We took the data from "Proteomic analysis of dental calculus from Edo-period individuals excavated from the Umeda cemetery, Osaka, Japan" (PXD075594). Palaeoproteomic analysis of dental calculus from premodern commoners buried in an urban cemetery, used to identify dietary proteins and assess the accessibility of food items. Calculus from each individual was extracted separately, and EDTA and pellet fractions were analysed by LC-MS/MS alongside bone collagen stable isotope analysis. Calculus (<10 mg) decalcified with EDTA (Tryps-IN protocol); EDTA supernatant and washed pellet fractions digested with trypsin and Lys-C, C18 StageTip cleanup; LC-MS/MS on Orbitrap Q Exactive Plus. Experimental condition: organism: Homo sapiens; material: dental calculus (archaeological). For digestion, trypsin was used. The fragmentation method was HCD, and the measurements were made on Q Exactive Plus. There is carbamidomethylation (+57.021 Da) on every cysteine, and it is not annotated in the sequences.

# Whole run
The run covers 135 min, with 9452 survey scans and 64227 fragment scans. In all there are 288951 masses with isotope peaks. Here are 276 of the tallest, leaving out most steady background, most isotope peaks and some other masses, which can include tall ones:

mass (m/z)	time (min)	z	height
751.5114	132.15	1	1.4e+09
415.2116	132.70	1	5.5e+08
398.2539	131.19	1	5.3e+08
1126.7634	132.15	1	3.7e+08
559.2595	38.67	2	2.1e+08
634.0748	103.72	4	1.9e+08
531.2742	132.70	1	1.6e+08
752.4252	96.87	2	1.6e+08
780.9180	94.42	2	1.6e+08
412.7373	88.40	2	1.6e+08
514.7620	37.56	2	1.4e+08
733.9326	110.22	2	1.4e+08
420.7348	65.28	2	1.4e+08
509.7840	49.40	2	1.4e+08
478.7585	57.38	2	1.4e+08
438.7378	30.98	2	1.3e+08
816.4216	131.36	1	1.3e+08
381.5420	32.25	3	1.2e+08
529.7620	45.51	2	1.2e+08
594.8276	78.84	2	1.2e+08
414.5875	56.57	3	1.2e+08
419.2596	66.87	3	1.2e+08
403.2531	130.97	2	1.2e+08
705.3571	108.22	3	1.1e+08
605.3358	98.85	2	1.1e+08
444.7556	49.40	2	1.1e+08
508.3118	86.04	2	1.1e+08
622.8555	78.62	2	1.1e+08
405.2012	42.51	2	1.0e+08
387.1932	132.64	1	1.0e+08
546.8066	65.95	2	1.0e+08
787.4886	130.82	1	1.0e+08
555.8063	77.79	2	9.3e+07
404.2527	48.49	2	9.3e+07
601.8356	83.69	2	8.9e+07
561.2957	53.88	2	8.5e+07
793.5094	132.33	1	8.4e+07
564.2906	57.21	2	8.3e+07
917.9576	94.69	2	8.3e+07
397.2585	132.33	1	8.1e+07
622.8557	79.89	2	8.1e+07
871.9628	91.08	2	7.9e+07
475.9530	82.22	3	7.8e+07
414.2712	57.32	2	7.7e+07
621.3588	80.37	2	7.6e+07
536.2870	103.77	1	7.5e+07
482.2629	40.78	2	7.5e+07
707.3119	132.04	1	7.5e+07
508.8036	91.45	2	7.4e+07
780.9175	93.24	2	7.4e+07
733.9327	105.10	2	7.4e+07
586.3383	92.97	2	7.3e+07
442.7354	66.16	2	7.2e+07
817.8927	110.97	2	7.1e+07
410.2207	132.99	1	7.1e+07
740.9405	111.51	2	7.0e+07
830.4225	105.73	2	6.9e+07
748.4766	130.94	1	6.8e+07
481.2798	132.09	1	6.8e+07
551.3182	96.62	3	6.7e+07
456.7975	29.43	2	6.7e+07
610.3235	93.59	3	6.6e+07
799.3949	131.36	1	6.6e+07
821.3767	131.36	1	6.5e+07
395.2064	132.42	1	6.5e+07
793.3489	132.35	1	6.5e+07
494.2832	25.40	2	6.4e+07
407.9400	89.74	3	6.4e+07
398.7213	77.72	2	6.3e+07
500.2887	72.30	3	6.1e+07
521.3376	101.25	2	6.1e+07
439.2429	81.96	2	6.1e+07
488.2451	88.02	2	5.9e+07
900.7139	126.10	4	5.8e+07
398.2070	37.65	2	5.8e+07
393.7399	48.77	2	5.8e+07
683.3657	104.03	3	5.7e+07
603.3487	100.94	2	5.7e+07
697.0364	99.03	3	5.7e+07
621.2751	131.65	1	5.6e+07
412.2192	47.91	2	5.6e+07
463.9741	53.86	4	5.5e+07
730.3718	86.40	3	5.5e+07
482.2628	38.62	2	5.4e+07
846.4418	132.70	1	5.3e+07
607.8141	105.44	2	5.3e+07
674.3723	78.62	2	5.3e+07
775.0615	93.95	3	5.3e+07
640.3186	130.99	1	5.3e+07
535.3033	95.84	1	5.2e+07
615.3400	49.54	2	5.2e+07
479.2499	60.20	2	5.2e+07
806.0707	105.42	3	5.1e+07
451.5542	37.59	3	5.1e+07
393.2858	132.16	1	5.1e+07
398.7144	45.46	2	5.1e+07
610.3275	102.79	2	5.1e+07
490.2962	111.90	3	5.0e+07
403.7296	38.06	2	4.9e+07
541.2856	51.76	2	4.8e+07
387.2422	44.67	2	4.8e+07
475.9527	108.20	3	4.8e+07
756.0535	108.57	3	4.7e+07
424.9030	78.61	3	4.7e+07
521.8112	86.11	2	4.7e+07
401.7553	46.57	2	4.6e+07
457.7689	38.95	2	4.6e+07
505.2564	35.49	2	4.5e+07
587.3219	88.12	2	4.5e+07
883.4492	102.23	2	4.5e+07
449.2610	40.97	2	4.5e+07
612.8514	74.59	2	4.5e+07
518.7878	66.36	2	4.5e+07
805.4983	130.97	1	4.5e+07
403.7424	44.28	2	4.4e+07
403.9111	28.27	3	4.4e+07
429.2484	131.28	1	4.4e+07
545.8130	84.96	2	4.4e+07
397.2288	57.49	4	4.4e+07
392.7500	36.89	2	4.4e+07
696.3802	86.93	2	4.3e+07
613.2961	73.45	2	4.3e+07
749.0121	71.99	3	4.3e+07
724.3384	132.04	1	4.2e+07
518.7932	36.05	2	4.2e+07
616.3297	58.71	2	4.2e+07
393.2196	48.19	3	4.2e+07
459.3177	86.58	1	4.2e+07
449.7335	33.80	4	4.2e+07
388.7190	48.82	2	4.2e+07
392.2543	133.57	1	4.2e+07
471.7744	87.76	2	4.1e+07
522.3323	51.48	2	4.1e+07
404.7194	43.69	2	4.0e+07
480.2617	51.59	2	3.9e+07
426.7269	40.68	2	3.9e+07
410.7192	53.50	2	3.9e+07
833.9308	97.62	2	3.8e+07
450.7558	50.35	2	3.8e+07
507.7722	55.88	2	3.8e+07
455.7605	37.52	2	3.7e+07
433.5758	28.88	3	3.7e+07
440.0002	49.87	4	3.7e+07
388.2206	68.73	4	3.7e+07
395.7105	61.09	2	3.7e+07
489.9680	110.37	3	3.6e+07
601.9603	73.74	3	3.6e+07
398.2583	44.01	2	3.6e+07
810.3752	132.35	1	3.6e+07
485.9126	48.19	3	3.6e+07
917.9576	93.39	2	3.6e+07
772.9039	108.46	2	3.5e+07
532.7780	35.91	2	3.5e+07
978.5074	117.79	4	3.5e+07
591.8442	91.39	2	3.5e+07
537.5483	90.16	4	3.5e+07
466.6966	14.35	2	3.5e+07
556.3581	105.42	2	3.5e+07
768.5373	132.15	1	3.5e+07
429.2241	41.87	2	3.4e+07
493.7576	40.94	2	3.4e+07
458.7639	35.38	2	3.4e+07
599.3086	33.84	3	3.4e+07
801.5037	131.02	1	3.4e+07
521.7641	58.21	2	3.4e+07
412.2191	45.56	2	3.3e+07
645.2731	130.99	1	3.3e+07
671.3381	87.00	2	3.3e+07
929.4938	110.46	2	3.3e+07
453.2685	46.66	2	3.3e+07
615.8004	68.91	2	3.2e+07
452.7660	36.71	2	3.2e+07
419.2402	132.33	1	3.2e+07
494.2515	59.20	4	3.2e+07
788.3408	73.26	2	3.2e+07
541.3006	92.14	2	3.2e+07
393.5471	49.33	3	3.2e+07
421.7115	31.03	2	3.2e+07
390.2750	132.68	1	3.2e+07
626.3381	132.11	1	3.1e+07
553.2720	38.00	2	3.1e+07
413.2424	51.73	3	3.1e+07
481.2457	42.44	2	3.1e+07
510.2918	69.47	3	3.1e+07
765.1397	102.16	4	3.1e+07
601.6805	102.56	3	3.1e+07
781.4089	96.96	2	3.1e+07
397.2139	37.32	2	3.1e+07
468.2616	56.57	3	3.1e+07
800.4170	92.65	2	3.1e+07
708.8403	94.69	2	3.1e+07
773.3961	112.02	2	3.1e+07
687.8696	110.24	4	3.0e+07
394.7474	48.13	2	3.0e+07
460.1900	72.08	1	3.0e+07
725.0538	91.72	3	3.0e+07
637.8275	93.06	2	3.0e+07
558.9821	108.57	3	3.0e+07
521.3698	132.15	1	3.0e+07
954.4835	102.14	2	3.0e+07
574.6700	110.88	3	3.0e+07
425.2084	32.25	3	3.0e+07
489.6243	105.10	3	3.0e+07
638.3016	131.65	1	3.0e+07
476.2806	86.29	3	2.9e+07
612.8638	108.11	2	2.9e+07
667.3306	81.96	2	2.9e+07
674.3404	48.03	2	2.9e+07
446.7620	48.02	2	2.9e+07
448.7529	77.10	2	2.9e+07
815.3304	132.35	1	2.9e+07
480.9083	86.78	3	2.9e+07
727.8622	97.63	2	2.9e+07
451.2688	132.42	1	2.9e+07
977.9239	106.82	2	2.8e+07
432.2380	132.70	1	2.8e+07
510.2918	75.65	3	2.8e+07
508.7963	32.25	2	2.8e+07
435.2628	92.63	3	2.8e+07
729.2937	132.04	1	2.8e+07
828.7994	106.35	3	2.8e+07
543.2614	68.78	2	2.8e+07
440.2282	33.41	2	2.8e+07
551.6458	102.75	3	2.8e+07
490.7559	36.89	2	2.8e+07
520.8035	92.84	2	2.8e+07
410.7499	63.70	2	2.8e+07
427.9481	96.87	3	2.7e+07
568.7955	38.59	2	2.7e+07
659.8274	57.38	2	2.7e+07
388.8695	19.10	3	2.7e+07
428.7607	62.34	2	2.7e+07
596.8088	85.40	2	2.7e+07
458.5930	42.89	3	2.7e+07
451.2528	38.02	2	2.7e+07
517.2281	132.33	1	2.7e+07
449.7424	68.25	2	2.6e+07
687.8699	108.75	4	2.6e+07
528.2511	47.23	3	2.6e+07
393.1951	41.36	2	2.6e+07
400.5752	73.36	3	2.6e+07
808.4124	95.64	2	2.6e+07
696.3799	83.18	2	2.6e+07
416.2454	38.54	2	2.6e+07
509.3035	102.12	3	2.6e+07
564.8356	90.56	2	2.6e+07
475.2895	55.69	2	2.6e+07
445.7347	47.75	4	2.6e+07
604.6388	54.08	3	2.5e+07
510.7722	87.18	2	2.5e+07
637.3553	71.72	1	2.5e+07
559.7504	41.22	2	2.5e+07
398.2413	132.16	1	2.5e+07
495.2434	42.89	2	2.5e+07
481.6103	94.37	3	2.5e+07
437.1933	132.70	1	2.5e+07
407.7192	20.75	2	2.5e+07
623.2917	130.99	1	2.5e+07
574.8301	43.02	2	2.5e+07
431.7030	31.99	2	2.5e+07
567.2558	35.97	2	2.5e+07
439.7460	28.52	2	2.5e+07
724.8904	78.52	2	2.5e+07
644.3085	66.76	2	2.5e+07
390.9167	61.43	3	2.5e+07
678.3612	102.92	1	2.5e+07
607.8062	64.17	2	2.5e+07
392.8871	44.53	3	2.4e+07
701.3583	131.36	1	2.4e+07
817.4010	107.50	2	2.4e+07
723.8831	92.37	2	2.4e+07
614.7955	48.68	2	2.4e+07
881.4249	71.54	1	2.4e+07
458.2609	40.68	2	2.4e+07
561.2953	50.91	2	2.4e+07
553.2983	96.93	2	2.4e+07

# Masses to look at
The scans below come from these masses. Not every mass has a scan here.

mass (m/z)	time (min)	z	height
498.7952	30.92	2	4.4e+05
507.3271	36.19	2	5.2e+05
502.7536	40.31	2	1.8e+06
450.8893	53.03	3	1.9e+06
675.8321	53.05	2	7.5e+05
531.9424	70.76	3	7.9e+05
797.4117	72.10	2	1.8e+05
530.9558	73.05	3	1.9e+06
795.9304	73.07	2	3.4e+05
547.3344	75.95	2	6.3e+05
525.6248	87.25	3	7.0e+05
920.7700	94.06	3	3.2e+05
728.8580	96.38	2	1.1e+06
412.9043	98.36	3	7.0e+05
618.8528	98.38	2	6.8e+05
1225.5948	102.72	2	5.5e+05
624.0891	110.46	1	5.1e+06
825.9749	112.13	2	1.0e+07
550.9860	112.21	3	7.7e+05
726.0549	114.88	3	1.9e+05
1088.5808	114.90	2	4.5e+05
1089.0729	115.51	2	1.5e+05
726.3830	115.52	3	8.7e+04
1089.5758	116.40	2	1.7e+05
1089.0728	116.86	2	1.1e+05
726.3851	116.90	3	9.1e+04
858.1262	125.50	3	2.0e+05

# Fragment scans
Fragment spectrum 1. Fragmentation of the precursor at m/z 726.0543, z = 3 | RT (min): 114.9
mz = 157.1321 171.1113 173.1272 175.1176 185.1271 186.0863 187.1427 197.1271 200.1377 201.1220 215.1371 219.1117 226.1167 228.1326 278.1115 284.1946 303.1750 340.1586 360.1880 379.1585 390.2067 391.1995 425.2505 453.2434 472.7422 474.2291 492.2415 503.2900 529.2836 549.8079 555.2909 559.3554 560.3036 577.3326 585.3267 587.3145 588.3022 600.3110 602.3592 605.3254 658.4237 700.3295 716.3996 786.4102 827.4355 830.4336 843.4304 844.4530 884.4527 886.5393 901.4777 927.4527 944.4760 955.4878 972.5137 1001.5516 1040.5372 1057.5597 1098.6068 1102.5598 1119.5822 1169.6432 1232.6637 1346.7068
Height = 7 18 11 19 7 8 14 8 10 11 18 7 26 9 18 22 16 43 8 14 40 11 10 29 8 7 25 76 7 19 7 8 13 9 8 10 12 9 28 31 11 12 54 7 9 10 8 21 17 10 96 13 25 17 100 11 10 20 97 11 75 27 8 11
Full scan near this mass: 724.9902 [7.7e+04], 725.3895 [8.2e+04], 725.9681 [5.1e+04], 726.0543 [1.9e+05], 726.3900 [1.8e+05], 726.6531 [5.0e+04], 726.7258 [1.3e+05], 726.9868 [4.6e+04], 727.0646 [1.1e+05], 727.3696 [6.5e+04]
Sequences that fit:
1. LTYNLPQNLFAGQNVLSGAR [0.99]
Explained peaks:
LS-CO internal: 173.13
y1: 175.12
GQ internal: 186.09
a2: 187.14
b2-H2O: 197.13
NL-CO internal: 200.14
LS internal: 201.12
b2: 215.14
FA internal: 219.11
PQ internal: 226.12
NL internal: 228.13
YN internal: 278.11
y3: 303.18
PQN internal: 340.16
b3-H2O: 360.19
TYN internal: 379.16
y4: 390.21
NLPQ internal: 453.24
b4-H2O: 474.23
b4: 492.24
y5: 503.29
a5: 577.33
y6-NH3: 585.33
b5-H2O: 587.31
b5-NH3: 588.30
PQNLF internal: 600.31
y6: 602.36
b5: 605.33
y7: 716.40
y15++: 786.41
y8-NH3: 827.44
b7: 830.43
y8: 844.45
y9-NH3: 884.45
y9: 901.48
b8-NH3: 927.45
b8: 944.48
y10-NH3: 955.49
y10: 972.51
b9-NH3: 1040.54
b9: 1057.56
y11-NH3: 1102.56
y11: 1119.58
y12: 1232.66
y13: 1346.71

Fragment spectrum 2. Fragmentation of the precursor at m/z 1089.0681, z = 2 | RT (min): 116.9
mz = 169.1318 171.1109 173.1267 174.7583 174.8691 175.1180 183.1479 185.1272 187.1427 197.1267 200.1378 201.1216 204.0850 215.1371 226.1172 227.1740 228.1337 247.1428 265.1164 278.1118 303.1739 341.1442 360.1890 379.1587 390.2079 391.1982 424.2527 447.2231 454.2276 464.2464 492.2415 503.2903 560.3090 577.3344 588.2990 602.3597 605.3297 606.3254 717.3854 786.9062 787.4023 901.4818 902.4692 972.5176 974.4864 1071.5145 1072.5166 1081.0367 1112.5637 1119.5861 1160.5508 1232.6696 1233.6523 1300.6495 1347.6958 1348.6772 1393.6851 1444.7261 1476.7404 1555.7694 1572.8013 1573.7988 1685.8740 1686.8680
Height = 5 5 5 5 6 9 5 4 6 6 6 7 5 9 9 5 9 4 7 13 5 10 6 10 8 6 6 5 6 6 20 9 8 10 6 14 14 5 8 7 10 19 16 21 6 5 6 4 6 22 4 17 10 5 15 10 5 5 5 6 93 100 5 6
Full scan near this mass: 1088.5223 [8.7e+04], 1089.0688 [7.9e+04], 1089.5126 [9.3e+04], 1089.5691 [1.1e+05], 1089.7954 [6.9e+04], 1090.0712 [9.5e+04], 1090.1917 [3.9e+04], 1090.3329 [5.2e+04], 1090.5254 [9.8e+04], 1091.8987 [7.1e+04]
Against scan 1, this peptide measures about 0.98 Da heavier. Recurring here: scan 1's y3, y4, y5, y6, y9, y10, y11 and y12. Moved by the same mass, divided by the ion's charge: scan 1's y13 to 1347.70, y15++ to 786.91.
Sequences that fit:
1. LTYNLPQN(+0.98)LFAGQNVLSGAR [0.98]
Explained peaks:
LS-CO internal: 173.13
y1: 175.12
a2: 187.14
b2-H2O: 197.13
NL-CO internal: 200.14
LS internal: 201.12
b2: 215.14
PQ internal: 226.12
NL internal: 228.13
TY internal: 265.12
YN internal: 278.11
y3: 303.17
PQN(+0.98) internal: 341.14
b3-H2O: 360.19
TYN internal: 379.16
y4: 390.21
YNL internal: 391.20
N(+0.98)LFA internal: 447.22
LPQN(+0.98) internal: 454.23
a4: 464.25
b4: 492.24
y5: 503.29
a5: 577.33
b5-NH3: 588.30
y6: 602.36
b5: 605.33
y15++: 786.91
y15++ iso1: 787.40
y9: 901.48
y10: 972.52
y11: 1119.59
y12: 1232.67
y13: 1347.70
y15-NH3: 1555.77
y15: 1572.80
y15 iso1: 1573.80

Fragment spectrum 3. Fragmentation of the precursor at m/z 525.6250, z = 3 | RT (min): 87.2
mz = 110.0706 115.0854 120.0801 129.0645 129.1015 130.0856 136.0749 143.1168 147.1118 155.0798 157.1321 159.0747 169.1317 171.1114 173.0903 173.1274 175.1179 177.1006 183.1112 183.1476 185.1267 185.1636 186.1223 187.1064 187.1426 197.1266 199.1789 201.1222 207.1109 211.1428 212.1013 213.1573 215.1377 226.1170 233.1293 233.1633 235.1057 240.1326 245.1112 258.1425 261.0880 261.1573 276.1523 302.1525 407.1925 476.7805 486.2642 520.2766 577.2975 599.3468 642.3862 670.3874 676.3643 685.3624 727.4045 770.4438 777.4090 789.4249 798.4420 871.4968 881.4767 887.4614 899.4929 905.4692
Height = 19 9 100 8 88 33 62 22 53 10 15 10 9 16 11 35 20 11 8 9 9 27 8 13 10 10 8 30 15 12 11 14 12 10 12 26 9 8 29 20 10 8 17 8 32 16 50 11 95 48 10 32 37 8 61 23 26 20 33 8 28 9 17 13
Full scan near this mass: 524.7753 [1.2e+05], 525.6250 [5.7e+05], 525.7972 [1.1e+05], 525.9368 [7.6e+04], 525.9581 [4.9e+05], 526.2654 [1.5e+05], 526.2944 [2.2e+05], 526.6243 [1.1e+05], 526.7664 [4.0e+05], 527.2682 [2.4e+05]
Sequences that fit:
1. SRLELAGATVGIMEK [0.99]
Explained peaks:
AG internal: 129.06
y1-H2O: 129.10
y1-NH3: 130.09
GI-CO internal: 143.12
y1: 147.11
AT-H2O internal: 155.08
LA-CO internal: 157.13
GI internal: 171.11
AT internal: 173.09
TV-CO internal: 173.13
TV-H2O internal: 183.11
LA internal: 185.13
TV internal: 201.12
y2-H2O: 258.14
ME internal: 261.09
y2: 276.15
GIM internal: 302.15
y3: 407.19
b4: 486.26
y4: 520.28
y5: 577.30
b5: 599.35
a6: 642.39
b6: 670.39
y6: 676.36
b7: 727.40
a8: 770.44
y7: 777.41
b8: 798.44
a9: 871.50
b9-H2O: 881.48
y9-H2O: 887.46
b9: 899.49
y9: 905.47

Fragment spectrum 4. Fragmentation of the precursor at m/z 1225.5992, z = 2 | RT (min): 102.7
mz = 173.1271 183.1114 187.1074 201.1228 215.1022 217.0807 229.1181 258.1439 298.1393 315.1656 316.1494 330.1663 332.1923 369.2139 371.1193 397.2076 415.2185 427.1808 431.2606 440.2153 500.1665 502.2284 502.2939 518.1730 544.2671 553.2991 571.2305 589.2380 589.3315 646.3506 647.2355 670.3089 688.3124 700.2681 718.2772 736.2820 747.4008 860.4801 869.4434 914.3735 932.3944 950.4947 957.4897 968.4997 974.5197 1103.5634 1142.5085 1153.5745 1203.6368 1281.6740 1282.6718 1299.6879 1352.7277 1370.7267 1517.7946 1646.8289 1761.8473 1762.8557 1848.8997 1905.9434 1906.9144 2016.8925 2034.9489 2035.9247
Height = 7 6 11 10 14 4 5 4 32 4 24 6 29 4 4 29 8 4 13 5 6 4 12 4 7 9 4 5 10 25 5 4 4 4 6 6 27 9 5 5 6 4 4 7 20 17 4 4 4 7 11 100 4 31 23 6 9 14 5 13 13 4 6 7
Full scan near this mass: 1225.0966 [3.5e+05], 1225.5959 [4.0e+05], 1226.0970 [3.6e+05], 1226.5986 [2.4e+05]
Sequences that fit:
1. DVTVEGSNEFAPVQ(+0.98)NLTGSAVGQK selected as M+2 [0.85]
Explained peaks:
VT-CO internal: 173.13
VT-H2O internal: 183.11
a2: 187.11
VT internal: 201.12
b2: 215.10
VE internal: 229.12
y2-NH3: 258.14
b3-H2O: 298.14
y3-NH3: 315.17
b3: 316.15
TVE internal: 330.17
y3: 332.19
b4-H2O: 397.21
b4: 415.22
y4: 431.26
PVQ(+0.98)N internal: 440.22
y5: 502.29
PVQ(+0.98)NL internal: 553.30
y6: 589.33
y7: 646.35
b7-H2O: 670.31
b7: 688.31
y8: 747.40
y9: 860.48
b9-NH3: 914.37
y10-NH3: 957.49
y10: 974.52
y11: 1103.56
y13-H2O: 1281.67
y13-NH3: 1282.67
y13: 1299.69
y14-H2O: 1352.73
y14: 1370.73
y15: 1517.79
y16: 1646.83

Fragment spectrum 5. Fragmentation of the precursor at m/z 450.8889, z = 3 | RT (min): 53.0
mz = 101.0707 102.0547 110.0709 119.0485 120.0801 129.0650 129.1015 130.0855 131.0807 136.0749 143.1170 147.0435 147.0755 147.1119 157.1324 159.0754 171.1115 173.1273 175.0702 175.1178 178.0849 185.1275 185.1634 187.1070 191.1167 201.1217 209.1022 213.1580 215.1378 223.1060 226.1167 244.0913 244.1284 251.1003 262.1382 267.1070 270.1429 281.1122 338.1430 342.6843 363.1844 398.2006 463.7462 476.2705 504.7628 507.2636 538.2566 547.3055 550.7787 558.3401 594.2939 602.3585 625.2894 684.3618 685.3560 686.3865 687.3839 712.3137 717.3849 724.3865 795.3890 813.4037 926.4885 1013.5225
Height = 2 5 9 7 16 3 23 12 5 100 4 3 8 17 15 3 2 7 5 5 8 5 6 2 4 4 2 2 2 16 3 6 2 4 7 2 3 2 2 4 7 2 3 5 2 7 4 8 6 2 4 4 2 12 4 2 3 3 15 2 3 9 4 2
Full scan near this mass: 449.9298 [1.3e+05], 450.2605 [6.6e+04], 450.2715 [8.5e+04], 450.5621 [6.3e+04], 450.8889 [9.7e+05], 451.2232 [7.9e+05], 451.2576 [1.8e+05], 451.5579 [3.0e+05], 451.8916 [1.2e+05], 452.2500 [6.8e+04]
Sequences that fit:
1. YSSSLEHALTDK [0.99]
Explained peaks:
imm(E): 102.05
imm(H): 110.07
y1-H2O: 129.10
y1-NH3: 130.09
imm(Y): 136.07
SS-CO internal: 147.08
y1: 147.11
AL-CO internal: 157.13
SL-CO internal: 173.13
SS internal: 175.07
AL internal: 185.13
SL internal: 201.12
HA internal: 209.10
LT internal: 215.14
a2: 223.11
y2-H2O: 244.13
b2: 251.10
y2: 262.14
EH internal: 267.11
EHA internal: 338.14
y6++: 342.68
y3: 363.18
y7-H2O++: 398.20
y8++: 463.75
y4: 476.27
y9++: 507.26
y5: 547.31
y10++: 550.78
y11++: 594.29
y6: 684.36
y7-H2O: 795.39
y7: 813.40
y8: 926.49
y9: 1013.52

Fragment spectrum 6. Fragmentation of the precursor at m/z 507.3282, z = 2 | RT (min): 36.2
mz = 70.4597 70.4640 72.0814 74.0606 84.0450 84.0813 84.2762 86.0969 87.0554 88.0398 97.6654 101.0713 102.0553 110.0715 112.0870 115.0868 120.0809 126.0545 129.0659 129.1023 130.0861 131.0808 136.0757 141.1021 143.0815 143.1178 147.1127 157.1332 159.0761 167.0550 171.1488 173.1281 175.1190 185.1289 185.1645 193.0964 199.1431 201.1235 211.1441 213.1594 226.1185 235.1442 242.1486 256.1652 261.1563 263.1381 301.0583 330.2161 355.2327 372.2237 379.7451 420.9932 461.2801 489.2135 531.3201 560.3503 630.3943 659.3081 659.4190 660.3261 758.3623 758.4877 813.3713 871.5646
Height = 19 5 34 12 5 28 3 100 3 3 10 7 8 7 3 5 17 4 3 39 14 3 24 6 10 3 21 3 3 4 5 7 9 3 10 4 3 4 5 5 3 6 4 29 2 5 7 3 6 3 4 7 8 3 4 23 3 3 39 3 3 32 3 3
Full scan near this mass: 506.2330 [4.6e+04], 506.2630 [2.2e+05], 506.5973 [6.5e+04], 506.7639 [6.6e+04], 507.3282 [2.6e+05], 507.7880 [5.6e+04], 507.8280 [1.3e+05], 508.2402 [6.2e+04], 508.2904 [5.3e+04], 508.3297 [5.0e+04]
Sequences that fit:
1. AAIVVVTRGK [0.99]
Explained peaks:
imm(V): 72.08
imm(T): 74.06
imm(K-NH3): 84.08
imm(L/I): 86.10
imm(R-NH3): 112.09
a2: 115.09
y1-H2O: 129.10
y1-NH3: 130.09
b2: 143.08
y1: 147.11
AI-CO internal: 157.13
VV-CO internal: 171.15
VT-CO internal: 173.13
AI internal: 185.13
IV-CO internal: 185.16
VV internal: 199.14
VT internal: 201.12
IV internal: 213.16
b3: 256.17
y6++: 330.22
b4: 355.23
y7++: 379.75
y4: 461.28
y5: 560.35
y6: 659.42
y7: 758.49
y8: 871.56

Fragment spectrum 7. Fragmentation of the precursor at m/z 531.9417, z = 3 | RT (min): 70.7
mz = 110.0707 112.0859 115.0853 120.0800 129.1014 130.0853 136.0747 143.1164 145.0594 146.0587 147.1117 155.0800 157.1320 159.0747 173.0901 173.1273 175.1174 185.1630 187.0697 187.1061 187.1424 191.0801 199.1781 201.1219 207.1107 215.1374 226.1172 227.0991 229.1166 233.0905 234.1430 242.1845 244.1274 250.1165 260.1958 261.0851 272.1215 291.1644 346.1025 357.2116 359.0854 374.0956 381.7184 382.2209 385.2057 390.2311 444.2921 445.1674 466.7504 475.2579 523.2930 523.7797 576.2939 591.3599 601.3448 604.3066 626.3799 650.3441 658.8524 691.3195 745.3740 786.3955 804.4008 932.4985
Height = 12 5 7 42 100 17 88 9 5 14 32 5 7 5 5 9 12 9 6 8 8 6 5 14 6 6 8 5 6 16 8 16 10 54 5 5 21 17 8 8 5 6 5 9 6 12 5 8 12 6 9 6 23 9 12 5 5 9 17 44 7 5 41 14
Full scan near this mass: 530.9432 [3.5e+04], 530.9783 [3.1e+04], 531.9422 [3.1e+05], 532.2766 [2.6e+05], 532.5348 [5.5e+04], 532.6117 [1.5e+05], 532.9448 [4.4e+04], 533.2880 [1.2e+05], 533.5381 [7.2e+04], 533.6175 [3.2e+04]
Sequences that fit:
1. NYDGVLKIDGEVGSK [0.99]
Explained peaks:
y1-H2O: 129.10
y1-NH3: 130.09
imm(Y): 136.07
GS internal: 145.06
y1: 147.11
GE-CO internal: 159.07
GE internal: 187.07
y4-NH3++: 187.11
ID-CO internal: 201.12
VGS-H2O internal: 226.12
ID internal: 229.12
y2: 234.14
LK internal: 242.18
VGS internal: 244.13
a2: 250.12
b2-NH3: 261.09
DGV internal: 272.12
y3: 291.16
KID internal: 357.21
DGVL internal: 385.21
y4: 390.23
y9++: 466.75
y10++: 523.29
y6: 576.29
y13-NH3++: 650.34
y13++: 658.85
y7: 691.32
y8-H2O: 786.40
y8: 804.40
y9: 932.50

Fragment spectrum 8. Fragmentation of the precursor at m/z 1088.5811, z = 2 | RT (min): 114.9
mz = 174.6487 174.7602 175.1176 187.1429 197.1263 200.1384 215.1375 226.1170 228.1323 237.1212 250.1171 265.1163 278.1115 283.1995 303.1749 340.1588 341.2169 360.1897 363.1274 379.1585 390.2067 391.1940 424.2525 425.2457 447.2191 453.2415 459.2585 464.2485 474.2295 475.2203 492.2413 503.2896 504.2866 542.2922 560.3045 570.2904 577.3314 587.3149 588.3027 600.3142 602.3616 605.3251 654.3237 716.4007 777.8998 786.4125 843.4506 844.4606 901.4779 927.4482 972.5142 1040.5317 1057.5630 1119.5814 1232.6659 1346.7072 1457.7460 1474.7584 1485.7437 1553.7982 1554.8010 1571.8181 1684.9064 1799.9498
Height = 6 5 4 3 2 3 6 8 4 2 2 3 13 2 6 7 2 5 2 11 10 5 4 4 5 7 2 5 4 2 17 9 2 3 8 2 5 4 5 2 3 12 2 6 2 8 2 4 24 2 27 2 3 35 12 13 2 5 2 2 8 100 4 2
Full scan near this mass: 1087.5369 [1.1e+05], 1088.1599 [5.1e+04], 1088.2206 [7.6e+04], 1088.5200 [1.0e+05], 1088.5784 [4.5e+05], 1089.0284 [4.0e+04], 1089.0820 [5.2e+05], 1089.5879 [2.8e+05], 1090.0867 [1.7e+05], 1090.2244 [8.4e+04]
Same neutral mass as scan 1, in a different charge state and at about the same time. Recurring here: that scan's y7, y8, y9, y10, y11, y12, y13 and y15++.
Sequences that fit:
1. LTYNLPQNLFAGQNVLSGAR [0.99]
Explained peaks:
y1: 175.12
a2: 187.14
b2-H2O: 197.13
NL-CO internal: 200.14
b2: 215.14
PQ internal: 226.12
NL internal: 228.13
TY-CO internal: 237.12
YN-CO internal: 250.12
TY internal: 265.12
YN internal: 278.11
y3: 303.17
PQN internal: 340.16
b3-H2O: 360.19
TYN internal: 379.16
y4: 390.21
YNL internal: 391.19
NLPQ internal: 453.24
a4: 464.25
b4-H2O: 474.23
b4-NH3: 475.22
b4: 492.24
y5: 503.29
a5: 577.33
b5-H2O: 587.31
b5-NH3: 588.30
PQNLF internal: 600.31
y6: 602.36
b5: 605.33
y7: 716.40
y15-NH3++: 777.90
y15++: 786.41
y8: 844.46
y9: 901.48
b8-NH3: 927.45
y10: 972.51
b9-NH3: 1040.53
b9: 1057.56
y11: 1119.58
y12: 1232.67
y13: 1346.71
y14-NH3: 1457.75
y14: 1474.76
y15-H2O: 1553.80
y15-NH3: 1554.80
y15: 1571.82
y16: 1684.91

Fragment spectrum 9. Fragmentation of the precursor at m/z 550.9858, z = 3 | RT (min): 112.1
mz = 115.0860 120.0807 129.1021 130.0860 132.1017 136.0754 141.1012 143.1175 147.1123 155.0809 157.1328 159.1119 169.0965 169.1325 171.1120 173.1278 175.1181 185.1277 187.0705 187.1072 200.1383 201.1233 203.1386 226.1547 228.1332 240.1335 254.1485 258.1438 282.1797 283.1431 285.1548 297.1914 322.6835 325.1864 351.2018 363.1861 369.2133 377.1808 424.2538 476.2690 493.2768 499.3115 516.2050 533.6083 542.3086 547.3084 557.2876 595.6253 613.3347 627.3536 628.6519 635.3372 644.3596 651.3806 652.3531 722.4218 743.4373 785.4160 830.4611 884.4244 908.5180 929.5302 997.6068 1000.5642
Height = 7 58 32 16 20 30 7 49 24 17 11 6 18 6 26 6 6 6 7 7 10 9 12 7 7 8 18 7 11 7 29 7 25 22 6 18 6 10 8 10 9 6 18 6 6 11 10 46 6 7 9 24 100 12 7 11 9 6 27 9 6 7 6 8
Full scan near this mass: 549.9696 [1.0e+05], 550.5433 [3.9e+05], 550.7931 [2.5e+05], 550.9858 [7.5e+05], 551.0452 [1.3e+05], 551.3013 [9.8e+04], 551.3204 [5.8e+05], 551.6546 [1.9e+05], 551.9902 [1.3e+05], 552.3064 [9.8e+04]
Sequences that fit:
1. GINLPGVAVSVPALSEK [0.99]
Explained peaks:
y1-H2O: 129.10
y1-NH3: 130.09
PA-CO internal: 141.10
a2: 143.12
y1: 147.11
PG internal: 155.08
AL-CO internal: 157.13
VS-CO internal: 159.11
PA internal: 169.10
b2: 171.11
LS-CO internal: 173.13
AL internal: 185.13
VS internal: 187.11
IN-CO internal: 200.14
LS internal: 201.12
IN internal: 228.13
PGV internal: 254.15
y2-H2O: 258.14
PAL internal: 282.18
b3: 285.15
y6++: 322.68
NLP internal: 325.19
y3: 363.19
PALS internal: 369.21
PGVAV internal: 424.25
y4: 476.27
y5: 547.31
y13++: 627.35
y6: 644.36
b7: 651.38
b8: 722.42
y8: 830.46
b10: 908.52
y9: 929.53
y10: 1000.56

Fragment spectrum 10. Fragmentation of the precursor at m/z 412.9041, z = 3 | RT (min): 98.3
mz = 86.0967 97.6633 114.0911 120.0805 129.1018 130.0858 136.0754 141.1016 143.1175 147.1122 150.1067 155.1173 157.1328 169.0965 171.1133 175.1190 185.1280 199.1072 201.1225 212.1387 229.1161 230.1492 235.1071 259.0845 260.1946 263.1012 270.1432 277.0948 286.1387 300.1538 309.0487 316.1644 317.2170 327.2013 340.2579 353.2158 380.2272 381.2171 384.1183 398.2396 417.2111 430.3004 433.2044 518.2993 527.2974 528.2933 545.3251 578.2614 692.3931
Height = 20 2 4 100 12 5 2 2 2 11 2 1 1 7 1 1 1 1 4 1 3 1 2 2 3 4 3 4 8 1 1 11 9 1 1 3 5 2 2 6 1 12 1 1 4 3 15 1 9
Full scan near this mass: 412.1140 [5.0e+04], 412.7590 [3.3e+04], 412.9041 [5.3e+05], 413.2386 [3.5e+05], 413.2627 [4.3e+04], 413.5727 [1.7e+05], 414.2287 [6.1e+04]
Sequences that fit:
1. KTPAFFDLGLK [0.99]
Explained peaks:
imm(L/I): 86.10
imm(F): 120.08
y1-H2O: 129.10
y1-NH3: 130.09
PA-CO internal: 141.10
LG-CO internal: 143.12
y1: 147.11
PA internal: 169.10
LG internal: 171.11
TP internal: 199.11
DL-CO internal: 201.12
b2-H2O: 212.14
DL internal: 229.12
b2: 230.15
FD-CO internal: 235.11
y2: 260.19
FD internal: 263.10
TPA internal: 270.14
DLG internal: 286.14
PAF internal: 316.16
y3: 317.22
b3: 327.20
b4-H2O: 380.23
b4: 398.24
TPAF internal: 417.21
y4: 430.30
FDLG internal: 433.20
b5-H2O: 527.30
y5: 545.33
PAFFD internal: 578.26
y6: 692.39

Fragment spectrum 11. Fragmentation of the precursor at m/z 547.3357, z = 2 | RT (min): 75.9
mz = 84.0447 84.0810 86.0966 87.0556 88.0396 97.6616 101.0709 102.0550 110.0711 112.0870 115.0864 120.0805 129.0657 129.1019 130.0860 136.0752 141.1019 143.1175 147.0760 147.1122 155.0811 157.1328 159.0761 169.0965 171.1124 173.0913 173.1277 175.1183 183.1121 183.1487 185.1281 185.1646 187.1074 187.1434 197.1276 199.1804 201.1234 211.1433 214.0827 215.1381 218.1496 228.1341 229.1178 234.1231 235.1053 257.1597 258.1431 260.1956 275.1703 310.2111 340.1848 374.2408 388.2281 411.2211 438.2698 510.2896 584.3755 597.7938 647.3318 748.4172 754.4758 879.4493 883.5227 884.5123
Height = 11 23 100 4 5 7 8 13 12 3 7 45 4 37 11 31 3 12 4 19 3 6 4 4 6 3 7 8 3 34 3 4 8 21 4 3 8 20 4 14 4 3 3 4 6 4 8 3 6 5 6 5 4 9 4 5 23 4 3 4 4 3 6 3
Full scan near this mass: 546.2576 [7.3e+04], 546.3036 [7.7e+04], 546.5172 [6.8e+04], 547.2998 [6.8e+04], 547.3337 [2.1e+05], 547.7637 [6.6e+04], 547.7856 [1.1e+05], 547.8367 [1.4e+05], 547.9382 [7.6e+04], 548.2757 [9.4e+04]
Sequences that fit:
1. PLEAVPLVQK [0.98]
Explained peaks:
imm(E-H2O): 84.04
imm(K-NH3): 84.08
imm(L/I): 86.10
imm(Q): 101.07
imm(E): 102.06
y1-H2O: 129.10
y1-NH3: 130.09
y1: 147.11
a2: 183.15
b2: 211.14
y2-H2O: 257.16
y2-NH3: 258.14
y2: 275.17
VPL internal: 310.21
b3: 340.18
y3: 374.24
b4: 411.22
PLVQ internal: 438.27
b5: 510.29
y5: 584.38
y7: 754.48
y8: 883.52

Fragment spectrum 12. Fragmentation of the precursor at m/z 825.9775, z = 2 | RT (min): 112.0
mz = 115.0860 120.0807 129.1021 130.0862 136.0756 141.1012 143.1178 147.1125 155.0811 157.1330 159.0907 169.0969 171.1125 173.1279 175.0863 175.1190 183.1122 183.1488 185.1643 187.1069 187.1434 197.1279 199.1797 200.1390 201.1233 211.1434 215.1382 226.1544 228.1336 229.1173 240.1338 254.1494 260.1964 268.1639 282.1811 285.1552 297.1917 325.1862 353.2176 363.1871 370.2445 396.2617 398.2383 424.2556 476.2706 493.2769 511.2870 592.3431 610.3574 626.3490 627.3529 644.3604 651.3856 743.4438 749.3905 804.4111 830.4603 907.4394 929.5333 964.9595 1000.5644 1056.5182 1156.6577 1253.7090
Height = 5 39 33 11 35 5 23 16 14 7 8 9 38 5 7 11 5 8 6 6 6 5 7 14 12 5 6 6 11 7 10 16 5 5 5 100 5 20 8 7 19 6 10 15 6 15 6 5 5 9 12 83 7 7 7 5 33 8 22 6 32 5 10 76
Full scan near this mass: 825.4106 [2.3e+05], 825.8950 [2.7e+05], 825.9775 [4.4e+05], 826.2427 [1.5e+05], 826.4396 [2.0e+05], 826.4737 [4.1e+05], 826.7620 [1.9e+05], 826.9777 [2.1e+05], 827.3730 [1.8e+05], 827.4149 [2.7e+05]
Same neutral mass as scan 9, in a different charge state and at about the same time. Shared peaks include that scan's y1, y3, y4, y6, y8, y9, y10 and y13++.
Sequences that fit:
1. GINLPGVAVSVPALSEK [0.99]
Explained peaks:
y1-H2O: 129.10
y1-NH3: 130.09
PA-CO internal: 141.10
a2: 143.12
y1: 147.11
PG internal: 155.08
PA internal: 169.10
b2: 171.11
LS-CO internal: 173.13
LS-H2O internal: 183.11
LP-CO internal: 183.15
VS internal: 187.11
VP internal: 197.13
IN-CO internal: 200.14
LS internal: 201.12
LP internal: 211.14
IN internal: 228.13
PGV internal: 254.15
LPG internal: 268.16
PAL internal: 282.18
b3: 285.16
NLP internal: 325.19
y3: 363.19
a4: 370.24
b4: 398.24
PGVAV internal: 424.26
y4: 476.27
PGVAVS internal: 511.29
y6-H2O: 626.35
y13++: 627.35
y6: 644.36
b7: 651.39
y8: 830.46
y9: 929.53
y10: 1000.56
y12: 1156.66
y13: 1253.71

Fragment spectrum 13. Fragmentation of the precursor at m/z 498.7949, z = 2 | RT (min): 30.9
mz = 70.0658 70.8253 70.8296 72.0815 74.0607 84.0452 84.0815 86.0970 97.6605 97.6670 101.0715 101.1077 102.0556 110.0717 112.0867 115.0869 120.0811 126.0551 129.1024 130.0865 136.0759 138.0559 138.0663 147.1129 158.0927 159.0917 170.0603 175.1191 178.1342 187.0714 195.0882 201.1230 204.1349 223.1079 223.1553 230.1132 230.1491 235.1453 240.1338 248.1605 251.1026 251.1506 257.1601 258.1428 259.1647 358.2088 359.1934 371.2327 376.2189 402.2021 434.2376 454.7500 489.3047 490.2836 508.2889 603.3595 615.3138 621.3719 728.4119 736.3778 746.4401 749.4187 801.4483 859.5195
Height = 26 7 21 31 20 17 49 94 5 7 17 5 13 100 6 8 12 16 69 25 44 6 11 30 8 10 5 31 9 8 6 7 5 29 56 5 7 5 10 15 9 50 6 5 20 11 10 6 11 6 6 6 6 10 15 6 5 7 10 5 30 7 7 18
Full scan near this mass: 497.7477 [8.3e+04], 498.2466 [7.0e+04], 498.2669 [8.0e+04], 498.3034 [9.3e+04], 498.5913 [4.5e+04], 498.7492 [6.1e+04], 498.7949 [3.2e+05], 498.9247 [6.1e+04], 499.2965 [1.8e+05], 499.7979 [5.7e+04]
Sequences that fit:
1. HLGTVIQTK [0.99]
Explained peaks:
imm(V): 72.08
imm(T): 74.06
imm(Q-NH3): 84.05
imm(K-NH3): 84.08
imm(L/I): 86.10
imm(Q): 101.07
imm(K): 101.11
imm(H): 110.07
y1-H2O: 129.10
y1-NH3: 130.09
y1: 147.11
TV internal: 201.12
a2: 223.16
QT internal: 230.11
y2-H2O: 230.15
GTV-H2O internal: 240.13
y2: 248.16
b2: 251.15
GTV internal: 258.14
y3-H2O: 358.21
y3-NH3: 359.19
y3: 376.22
y4: 489.30
parent-NH3++: 490.28
b5: 508.29
b6-H2O: 603.36
b6: 621.37
y7: 746.44
y8: 859.52

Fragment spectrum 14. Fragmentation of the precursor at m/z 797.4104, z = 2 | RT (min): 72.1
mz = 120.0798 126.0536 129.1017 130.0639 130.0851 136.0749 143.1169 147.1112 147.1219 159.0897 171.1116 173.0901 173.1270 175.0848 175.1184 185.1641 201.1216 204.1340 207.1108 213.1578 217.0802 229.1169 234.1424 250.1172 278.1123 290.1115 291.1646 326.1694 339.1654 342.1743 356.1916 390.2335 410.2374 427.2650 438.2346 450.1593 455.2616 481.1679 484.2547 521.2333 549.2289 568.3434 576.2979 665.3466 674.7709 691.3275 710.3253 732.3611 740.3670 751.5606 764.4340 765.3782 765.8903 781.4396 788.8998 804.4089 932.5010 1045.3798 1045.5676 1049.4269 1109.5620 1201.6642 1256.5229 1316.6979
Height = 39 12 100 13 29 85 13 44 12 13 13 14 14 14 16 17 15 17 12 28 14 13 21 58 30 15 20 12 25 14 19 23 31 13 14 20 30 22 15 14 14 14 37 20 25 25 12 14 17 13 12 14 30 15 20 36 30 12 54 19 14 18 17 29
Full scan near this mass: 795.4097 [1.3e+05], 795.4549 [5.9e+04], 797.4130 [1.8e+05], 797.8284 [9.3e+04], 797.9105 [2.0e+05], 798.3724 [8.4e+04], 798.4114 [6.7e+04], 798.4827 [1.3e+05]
Same neutral mass as scan 7, in a different charge state. The peaks in common include that scan's y1, y2, y3, y4, y6, y7, y8 and y9.
Sequences that fit:
1. NYDGVLKIDGEVGSK [0.99]
Explained peaks:
y1-H2O: 129.10
y1-NH3: 130.09
imm(Y): 136.07
y1: 147.11
y2: 234.14
a2: 250.12
b2: 278.11
y3: 291.16
y4: 390.23
b4: 450.16
a5: 521.23
b5: 549.23
y6: 576.30
y7: 691.33
parent-NH3++: 788.90
y8: 804.41
y9: 932.50
y12: 1201.66
y13: 1316.70

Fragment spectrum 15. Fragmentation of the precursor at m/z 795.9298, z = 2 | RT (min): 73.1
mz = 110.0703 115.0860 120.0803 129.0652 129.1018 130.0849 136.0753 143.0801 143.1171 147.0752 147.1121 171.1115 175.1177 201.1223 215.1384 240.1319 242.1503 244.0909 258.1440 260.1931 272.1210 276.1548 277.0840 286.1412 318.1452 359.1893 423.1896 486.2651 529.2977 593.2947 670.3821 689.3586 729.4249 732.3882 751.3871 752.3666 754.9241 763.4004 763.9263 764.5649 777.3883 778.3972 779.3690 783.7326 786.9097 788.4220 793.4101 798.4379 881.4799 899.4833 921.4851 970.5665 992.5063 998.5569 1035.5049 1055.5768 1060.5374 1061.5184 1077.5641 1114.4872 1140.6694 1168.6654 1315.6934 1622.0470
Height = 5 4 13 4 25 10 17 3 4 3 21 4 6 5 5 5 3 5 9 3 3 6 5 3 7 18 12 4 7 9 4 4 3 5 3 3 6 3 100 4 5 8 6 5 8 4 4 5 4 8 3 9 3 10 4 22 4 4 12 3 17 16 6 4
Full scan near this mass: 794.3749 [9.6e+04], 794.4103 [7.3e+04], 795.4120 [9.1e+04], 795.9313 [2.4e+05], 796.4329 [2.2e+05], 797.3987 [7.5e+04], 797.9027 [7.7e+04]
Relative to scan 3, the neutral mass is about 15.99 Da heavier. Shared peaks include that scan's b4, b6, b8, b9, y1 and y2. Shifted by that mass: scan 3's y3 to 423.19, y5 to 593.29, y7 to 793.41.
Sequences that fit:
1. SRLELAGATVGIM(+15.99)EK [0.98]
Explained peaks:
y1-H2O: 129.10
y1-NH3: 130.08
y1: 147.11
LAG internal: 242.15
y2-H2O: 258.14
y2: 276.15
GIM(+15.99) internal: 318.15
y3-CH4SO: 359.19
y3: 423.19
b4: 486.27
y5-CH4SO: 529.30
y5: 593.29
b6: 670.38
parent-CH4SO++: 763.93
y7: 793.41
b8: 798.44
b9-H2O: 881.48
b9: 899.48
a10: 970.57
y10: 992.51
b10: 998.56
b11: 1055.58
a12: 1140.67
b12: 1168.67
b13: 1315.69

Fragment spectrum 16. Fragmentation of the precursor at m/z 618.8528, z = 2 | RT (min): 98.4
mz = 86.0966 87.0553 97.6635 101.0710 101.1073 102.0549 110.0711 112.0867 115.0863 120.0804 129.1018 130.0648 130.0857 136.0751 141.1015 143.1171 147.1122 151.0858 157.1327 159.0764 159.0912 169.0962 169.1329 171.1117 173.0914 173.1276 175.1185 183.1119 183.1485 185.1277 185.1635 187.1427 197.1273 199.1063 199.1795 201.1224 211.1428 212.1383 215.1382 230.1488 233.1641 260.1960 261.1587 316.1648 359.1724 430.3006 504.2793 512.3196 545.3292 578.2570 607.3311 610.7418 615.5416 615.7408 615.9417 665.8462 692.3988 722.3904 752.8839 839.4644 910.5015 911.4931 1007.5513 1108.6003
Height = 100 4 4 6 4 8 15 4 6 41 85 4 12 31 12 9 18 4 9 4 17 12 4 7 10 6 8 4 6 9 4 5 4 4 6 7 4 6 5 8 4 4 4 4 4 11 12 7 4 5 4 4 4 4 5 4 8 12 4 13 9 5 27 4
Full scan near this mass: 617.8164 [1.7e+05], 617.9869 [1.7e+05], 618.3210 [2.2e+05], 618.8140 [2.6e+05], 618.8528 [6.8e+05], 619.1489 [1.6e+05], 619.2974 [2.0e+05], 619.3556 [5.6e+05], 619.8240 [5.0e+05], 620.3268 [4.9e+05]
Same neutral mass as scan 10, in a different charge state and at about the same time. Shared peaks include that scan's b2, y1, y2, y4, y5 and y6.
Sequences that fit:
1. KTPAFFDLGLK [0.99]
Explained peaks:
imm(L/I): 86.10
a1: 101.11
imm(F): 120.08
y1-H2O: 129.10
y1-NH3: 130.09
PA-CO internal: 141.10
LG-CO internal: 143.12
y1: 147.11
PA internal: 169.10
LG internal: 171.11
TP internal: 199.11
b2-H2O: 212.14
b2: 230.15
y2: 260.20
PAF internal: 316.16
y4: 430.30
y9++: 504.28
y5: 545.33
PAFFD internal: 578.26
y6: 692.40
y7: 839.46
y8: 910.50
y9: 1007.55
y10: 1108.60

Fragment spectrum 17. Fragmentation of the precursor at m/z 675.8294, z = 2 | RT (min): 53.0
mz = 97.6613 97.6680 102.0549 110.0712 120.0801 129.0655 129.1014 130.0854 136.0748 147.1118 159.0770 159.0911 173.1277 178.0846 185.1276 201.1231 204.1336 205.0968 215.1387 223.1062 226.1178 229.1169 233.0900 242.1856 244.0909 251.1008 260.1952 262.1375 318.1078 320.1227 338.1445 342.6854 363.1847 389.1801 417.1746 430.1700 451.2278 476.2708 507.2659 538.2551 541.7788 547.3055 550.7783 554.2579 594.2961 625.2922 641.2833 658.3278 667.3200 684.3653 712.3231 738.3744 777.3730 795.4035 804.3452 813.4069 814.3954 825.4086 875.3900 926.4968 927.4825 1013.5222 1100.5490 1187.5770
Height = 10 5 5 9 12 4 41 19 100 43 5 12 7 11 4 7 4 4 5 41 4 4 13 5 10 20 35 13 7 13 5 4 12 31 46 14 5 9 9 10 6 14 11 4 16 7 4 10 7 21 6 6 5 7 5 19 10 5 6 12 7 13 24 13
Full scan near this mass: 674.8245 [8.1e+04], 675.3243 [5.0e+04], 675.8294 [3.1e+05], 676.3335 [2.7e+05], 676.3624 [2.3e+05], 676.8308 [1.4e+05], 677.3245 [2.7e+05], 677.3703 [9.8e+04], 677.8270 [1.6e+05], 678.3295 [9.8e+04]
Same neutral mass as scan 5, in a different charge state and at about the same time. Recurring here: scan 5's y6, y6++, y7, y8, y9, y9++, y10++ and y11++.
Sequences that fit:
1. YSSSLEHALTDK [0.99]
Explained peaks:
imm(E): 102.05
imm(H): 110.07
y1-H2O: 129.10
y1-NH3: 130.09
imm(Y): 136.07
y1: 147.11
SL-CO internal: 173.13
AL internal: 185.13
SL internal: 201.12
LT internal: 215.14
a2: 223.11
b2-H2O: 233.09
b2: 251.10
y2: 262.14
b3-H2O: 320.12
EHA internal: 338.14
y6++: 342.69
y3: 363.18
LEHA internal: 451.23
y4: 476.27
y9++: 507.27
b5: 538.26
y10-H2O++: 541.78
y5: 547.31
y10++: 550.78
y11++: 594.30
parent-NH3++: 667.32
y6: 684.37
y7-H2O: 795.40
b7: 804.35
y7: 813.41
b8: 875.39
y8: 926.50
y9: 1013.52
y10: 1100.55
y11: 1187.58

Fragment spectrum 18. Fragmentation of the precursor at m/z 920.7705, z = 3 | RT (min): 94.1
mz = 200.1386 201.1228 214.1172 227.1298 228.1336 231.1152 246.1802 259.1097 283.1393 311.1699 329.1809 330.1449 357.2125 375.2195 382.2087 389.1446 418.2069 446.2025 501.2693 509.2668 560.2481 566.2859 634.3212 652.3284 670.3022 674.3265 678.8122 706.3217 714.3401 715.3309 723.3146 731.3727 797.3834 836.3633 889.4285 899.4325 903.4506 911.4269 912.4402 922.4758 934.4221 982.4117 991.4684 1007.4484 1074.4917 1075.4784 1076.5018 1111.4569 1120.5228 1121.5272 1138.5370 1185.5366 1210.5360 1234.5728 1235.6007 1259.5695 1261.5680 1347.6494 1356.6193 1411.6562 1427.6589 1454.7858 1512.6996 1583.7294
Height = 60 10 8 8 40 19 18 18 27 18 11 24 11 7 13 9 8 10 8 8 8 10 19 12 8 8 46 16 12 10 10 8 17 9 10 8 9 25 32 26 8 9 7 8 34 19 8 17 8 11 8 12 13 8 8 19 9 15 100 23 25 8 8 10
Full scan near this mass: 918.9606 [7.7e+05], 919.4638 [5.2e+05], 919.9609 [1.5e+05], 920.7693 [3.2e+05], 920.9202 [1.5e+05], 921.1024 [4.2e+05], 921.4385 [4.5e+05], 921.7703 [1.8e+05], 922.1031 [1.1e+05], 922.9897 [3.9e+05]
Sequences that fit:
1. NLTATTFNQENVAPGQYNYCVEVK [0.99]
Explained peaks:
a2: 200.14
NV internal: 214.12
b2: 228.13
y2: 246.18
PGQ internal: 283.14
b3-H2O: 311.17
b3: 329.18
y3-H2O: 357.21
y3: 375.22
b4-H2O: 382.21
CVE internal: 389.14
PGQY internal: 446.20
b5: 501.27
PGQYN internal: 560.25
y5: 634.32
y11-NH3++: 670.30
y11++: 678.81
b7-H2O: 731.37
y6: 797.38
y7: 911.43
y8: 1074.49
b10: 1120.52
b11: 1234.57
y10: 1259.57
y11: 1356.62
y12: 1427.66

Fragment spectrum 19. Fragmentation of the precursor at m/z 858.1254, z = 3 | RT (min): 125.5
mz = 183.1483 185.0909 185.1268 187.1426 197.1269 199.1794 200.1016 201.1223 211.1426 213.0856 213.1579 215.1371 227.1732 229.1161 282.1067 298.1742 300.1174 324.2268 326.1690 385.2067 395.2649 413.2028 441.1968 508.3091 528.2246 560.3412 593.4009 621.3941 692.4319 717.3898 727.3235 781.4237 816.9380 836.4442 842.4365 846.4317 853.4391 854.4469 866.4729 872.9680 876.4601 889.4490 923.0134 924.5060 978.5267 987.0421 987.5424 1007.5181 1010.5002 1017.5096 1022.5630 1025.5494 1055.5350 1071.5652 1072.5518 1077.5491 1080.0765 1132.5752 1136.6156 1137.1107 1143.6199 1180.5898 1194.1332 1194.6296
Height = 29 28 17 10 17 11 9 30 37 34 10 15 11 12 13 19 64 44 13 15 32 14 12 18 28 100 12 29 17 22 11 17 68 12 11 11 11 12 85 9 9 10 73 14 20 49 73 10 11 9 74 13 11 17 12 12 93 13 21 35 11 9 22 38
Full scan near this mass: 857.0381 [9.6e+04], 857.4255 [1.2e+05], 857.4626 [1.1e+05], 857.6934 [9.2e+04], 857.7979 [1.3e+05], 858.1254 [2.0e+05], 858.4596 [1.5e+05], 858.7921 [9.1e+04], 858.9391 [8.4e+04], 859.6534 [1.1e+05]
Sequences that fit:
1. SPDLDAQLVAQGIAEQLASRVSFR selected as M+1 [0.90]
Explained peaks:
b2: 185.09
IA internal: 185.13
AQ internal: 200.10
DL-CO internal: 201.12
PD internal: 213.09
LV internal: 213.16
DL internal: 229.12
b3-H2O: 282.11
b3: 300.12
PDL internal: 326.17
a4: 385.21
b4: 413.20
PDLD internal: 441.20
b5: 528.22
y13++: 717.39
b7: 727.32
y14++: 781.42
y15++: 816.94
y16++: 866.47
y17++: 923.01
y18-NH3++: 978.53
y18++: 987.04
y18++ iso1: 987.54
b10: 1010.50
y19++: 1022.56
y20-NH3++: 1071.57
y20++: 1080.08
y21++: 1136.62
y21++ iso1: 1137.11
y22++: 1194.13
y22++ iso1: 1194.63

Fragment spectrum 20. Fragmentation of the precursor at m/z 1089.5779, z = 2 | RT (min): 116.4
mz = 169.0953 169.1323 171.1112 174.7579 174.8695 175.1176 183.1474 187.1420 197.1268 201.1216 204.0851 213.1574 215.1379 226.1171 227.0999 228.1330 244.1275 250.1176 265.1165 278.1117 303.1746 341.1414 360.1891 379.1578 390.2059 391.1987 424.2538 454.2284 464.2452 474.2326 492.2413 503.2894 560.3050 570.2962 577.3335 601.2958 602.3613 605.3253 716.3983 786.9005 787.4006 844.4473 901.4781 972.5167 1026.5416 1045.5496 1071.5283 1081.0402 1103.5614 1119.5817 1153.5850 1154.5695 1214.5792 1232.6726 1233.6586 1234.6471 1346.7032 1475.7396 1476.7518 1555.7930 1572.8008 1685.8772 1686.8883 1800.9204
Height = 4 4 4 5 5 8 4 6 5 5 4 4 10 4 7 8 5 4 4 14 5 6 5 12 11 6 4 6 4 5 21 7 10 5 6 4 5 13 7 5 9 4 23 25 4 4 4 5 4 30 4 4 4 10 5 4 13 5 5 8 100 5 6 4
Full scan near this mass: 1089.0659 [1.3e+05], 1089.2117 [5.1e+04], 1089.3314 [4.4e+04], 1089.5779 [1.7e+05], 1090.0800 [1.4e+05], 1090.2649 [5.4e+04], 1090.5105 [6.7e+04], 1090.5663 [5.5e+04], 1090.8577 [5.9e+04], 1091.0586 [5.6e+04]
Sequences that fit:
1. LTYNLPQ(+0.98)NLFAGQNVLSGAR selected as M+1 [0.85]
Explained peaks:
y1: 175.12
a2: 187.14
b2-H2O: 197.13
LS internal: 201.12
VL internal: 213.16
b2: 215.14
PQ(+0.98) internal: 227.10
NL internal: 228.13
YN-CO internal: 250.12
TY internal: 265.12
YN internal: 278.11
y3: 303.17
PQ(+0.98)N internal: 341.14
b3-H2O: 360.19
TYN internal: 379.16
y4: 390.21
NLPQ(+0.98) internal: 454.23
a4: 464.25
b4-H2O: 474.23
b4: 492.24
y5: 503.29
a5: 577.33
PQ(+0.98)NLF internal: 601.30
y6: 602.36
b5: 605.33
y7: 716.40
y15++: 786.90
y15++ iso1: 787.40
y8: 844.45
y9: 901.48
y10: 972.52
y11: 1119.58
y12: 1232.67
y13: 1346.70
y14: 1475.74
y14 iso1: 1476.75
y15-NH3: 1555.79
y15: 1572.80
y16: 1685.88
y16 iso1: 1686.89

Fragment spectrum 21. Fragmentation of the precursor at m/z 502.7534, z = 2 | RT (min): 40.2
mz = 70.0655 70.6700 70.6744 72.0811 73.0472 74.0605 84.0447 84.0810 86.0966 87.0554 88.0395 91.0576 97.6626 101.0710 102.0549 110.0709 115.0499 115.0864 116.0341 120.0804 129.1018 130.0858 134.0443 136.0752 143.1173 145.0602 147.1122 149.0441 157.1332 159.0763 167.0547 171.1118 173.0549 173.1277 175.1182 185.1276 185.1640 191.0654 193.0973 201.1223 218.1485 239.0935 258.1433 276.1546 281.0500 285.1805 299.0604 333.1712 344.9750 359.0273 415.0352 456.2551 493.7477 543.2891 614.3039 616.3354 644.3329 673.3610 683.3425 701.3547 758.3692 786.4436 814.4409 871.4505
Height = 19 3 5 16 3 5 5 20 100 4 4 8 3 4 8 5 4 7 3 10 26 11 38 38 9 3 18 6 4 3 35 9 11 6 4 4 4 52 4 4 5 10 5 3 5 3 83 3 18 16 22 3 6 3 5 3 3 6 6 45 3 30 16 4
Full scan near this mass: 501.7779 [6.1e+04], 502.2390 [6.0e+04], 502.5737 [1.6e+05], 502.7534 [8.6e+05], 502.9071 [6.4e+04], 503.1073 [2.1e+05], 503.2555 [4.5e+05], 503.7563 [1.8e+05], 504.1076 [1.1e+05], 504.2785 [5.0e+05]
Sequences that fit:
1. ERGLSTGLGD [0.99]
Explained peaks:
imm(T): 74.06
imm(E-H2O): 84.04
imm(L/I): 86.10
imm(D): 88.04
a1: 102.05
y1-H2O: 116.03
y1: 134.04
y2-H2O: 173.05
y2: 191.07
GLS internal: 258.14
b4: 456.26
parent-H2O++: 493.75
b5: 543.29
a6: 616.34
b6: 644.33
a7: 673.36
b7-H2O: 683.34
b7: 701.35
a8: 786.44
b8: 814.44

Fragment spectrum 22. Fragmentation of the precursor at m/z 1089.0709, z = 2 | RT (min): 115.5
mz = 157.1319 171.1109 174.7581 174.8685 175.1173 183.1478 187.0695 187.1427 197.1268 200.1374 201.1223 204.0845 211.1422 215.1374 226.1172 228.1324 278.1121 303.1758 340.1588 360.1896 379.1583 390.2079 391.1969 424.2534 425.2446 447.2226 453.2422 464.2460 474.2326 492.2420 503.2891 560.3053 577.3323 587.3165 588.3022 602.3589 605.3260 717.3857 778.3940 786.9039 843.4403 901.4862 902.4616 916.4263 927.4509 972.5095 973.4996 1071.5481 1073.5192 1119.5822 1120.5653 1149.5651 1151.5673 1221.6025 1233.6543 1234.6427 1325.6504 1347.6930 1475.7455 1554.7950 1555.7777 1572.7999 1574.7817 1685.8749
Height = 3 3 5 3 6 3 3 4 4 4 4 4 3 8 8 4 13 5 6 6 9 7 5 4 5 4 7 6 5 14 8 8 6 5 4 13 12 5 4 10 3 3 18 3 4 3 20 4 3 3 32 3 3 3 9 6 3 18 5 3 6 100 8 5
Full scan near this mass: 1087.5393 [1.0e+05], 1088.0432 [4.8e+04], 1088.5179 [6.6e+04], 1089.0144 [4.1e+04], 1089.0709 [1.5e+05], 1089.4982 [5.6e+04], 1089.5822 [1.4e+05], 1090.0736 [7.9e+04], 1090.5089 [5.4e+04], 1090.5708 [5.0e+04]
The same precursor as scan 2. A modification may sit on another residue here, which would move the fragments between the two sites. The peaks in common include that scan's y1, y3, y4, y5, y6, y13, y15 and y15++.
Sequences that fit:
1. LTYNLPQNLFAGQN(+0.98)VLSGAR [0.98]
Explained peaks:
y1: 175.12
LP-CO internal: 183.15
a2: 187.14
b2-H2O: 197.13
NL-CO internal: 200.14
LS internal: 201.12
LP internal: 211.14
b2: 215.14
PQ internal: 226.12
NL internal: 228.13
YN internal: 278.11
y3: 303.18
PQN internal: 340.16
b3-H2O: 360.19
TYN internal: 379.16
y4: 390.21
YNL internal: 391.20
NLPQ internal: 453.24
a4: 464.25
b4-H2O: 474.23
b4: 492.24
y5: 503.29
a5: 577.33
b5-H2O: 587.32
b5-NH3: 588.30
y6: 602.36
b5: 605.33
y7: 717.39
y15-NH3++: 778.39
y15++: 786.90
y16++: 843.44
y9: 902.46
b8-NH3: 927.45
y10: 973.50
y11: 1120.57
y12: 1233.65
y13: 1347.69
y14: 1475.75
y15-H2O: 1554.80
y15-NH3: 1555.78
y15: 1572.80
y16: 1685.87

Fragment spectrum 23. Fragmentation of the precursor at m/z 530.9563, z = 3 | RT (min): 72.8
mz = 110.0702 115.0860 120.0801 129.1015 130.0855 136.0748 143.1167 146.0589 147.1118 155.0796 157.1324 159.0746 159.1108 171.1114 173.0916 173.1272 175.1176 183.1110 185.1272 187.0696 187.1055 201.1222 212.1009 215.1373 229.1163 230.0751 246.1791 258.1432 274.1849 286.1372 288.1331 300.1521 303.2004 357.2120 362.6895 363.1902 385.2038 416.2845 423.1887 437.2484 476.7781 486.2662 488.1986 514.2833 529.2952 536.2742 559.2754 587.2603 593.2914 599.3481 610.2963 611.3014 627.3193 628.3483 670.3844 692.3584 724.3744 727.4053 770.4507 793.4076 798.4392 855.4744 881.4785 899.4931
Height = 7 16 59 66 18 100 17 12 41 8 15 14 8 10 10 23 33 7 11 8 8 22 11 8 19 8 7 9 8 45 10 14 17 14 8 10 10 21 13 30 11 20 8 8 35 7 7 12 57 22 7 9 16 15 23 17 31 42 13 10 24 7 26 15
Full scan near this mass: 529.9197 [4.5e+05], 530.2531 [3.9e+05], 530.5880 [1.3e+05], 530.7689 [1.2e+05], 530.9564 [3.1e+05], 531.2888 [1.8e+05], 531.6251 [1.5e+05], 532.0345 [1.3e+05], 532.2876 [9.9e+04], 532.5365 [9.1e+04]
Same neutral mass as scan 15, in a different charge state and at about the same time. The peaks in common include that scan's b4, b6, b8, b9, y1, y3, y5 and y7.
Sequences that fit:
1. SRLELAGATVGIM(+15.99)EK [0.99]
Explained peaks:
y1-H2O: 129.10
y1-NH3: 130.09
y1: 147.11
y3++: 212.10
y2-H2O: 258.14
y3: 423.19
b4: 486.27
y5-CH4SO: 529.30
y4: 536.27
y5: 593.29
b5: 599.35
b6: 670.38
y6: 692.36
b7: 727.41
a8: 770.45
y7: 793.41
b8: 798.44
b9-H2O: 881.48
b9: 899.49

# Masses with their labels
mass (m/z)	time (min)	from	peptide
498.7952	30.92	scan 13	HLGTVIQTK
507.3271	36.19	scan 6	AAIVVVTRGK
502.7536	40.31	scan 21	ERGLSTGLGD
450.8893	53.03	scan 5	YSSSLEHALTDK
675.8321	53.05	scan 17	YSSSLEHALTDK
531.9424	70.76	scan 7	NYDGVLKIDGEVGSK
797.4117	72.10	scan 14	NYDGVLKIDGEVGSK
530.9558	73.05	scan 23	SRLELAGATVGIM(+15.99)EK
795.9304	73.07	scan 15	SRLELAGATVGIM(+15.99)EK
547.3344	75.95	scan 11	PLEAVPLVQK
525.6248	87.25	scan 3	SRLELAGATVGIMEK
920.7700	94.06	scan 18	NLTATTFNQENVAPGQYNYCVEVK
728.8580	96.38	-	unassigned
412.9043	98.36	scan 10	KTPAFFDLGLK
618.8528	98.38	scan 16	KTPAFFDLGLK
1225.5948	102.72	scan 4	DVTVEGSNEFAPVQ(+0.98)NLTGSAVGQK selected as M+2
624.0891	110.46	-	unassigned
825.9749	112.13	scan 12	GINLPGVAVSVPALSEK
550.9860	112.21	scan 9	GINLPGVAVSVPALSEK
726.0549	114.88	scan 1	LTYNLPQNLFAGQNVLSGAR
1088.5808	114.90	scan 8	LTYNLPQNLFAGQNVLSGAR
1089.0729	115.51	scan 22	LTYNLPQNLFAGQN(+0.98)VLSGAR
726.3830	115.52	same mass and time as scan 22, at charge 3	LTYNLPQNLFAGQN(+0.98)VLSGAR
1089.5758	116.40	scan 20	LTYNLPQ(+0.98)NLFAGQNVLSGAR selected as M+1
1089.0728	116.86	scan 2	LTYNLPQN(+0.98)LFAGQNVLSGAR
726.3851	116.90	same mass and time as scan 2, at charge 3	LTYNLPQN(+0.98)LFAGQNVLSGAR
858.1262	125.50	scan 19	SPDLDAQLVAQGIAEQLASRVSFR selected as M+1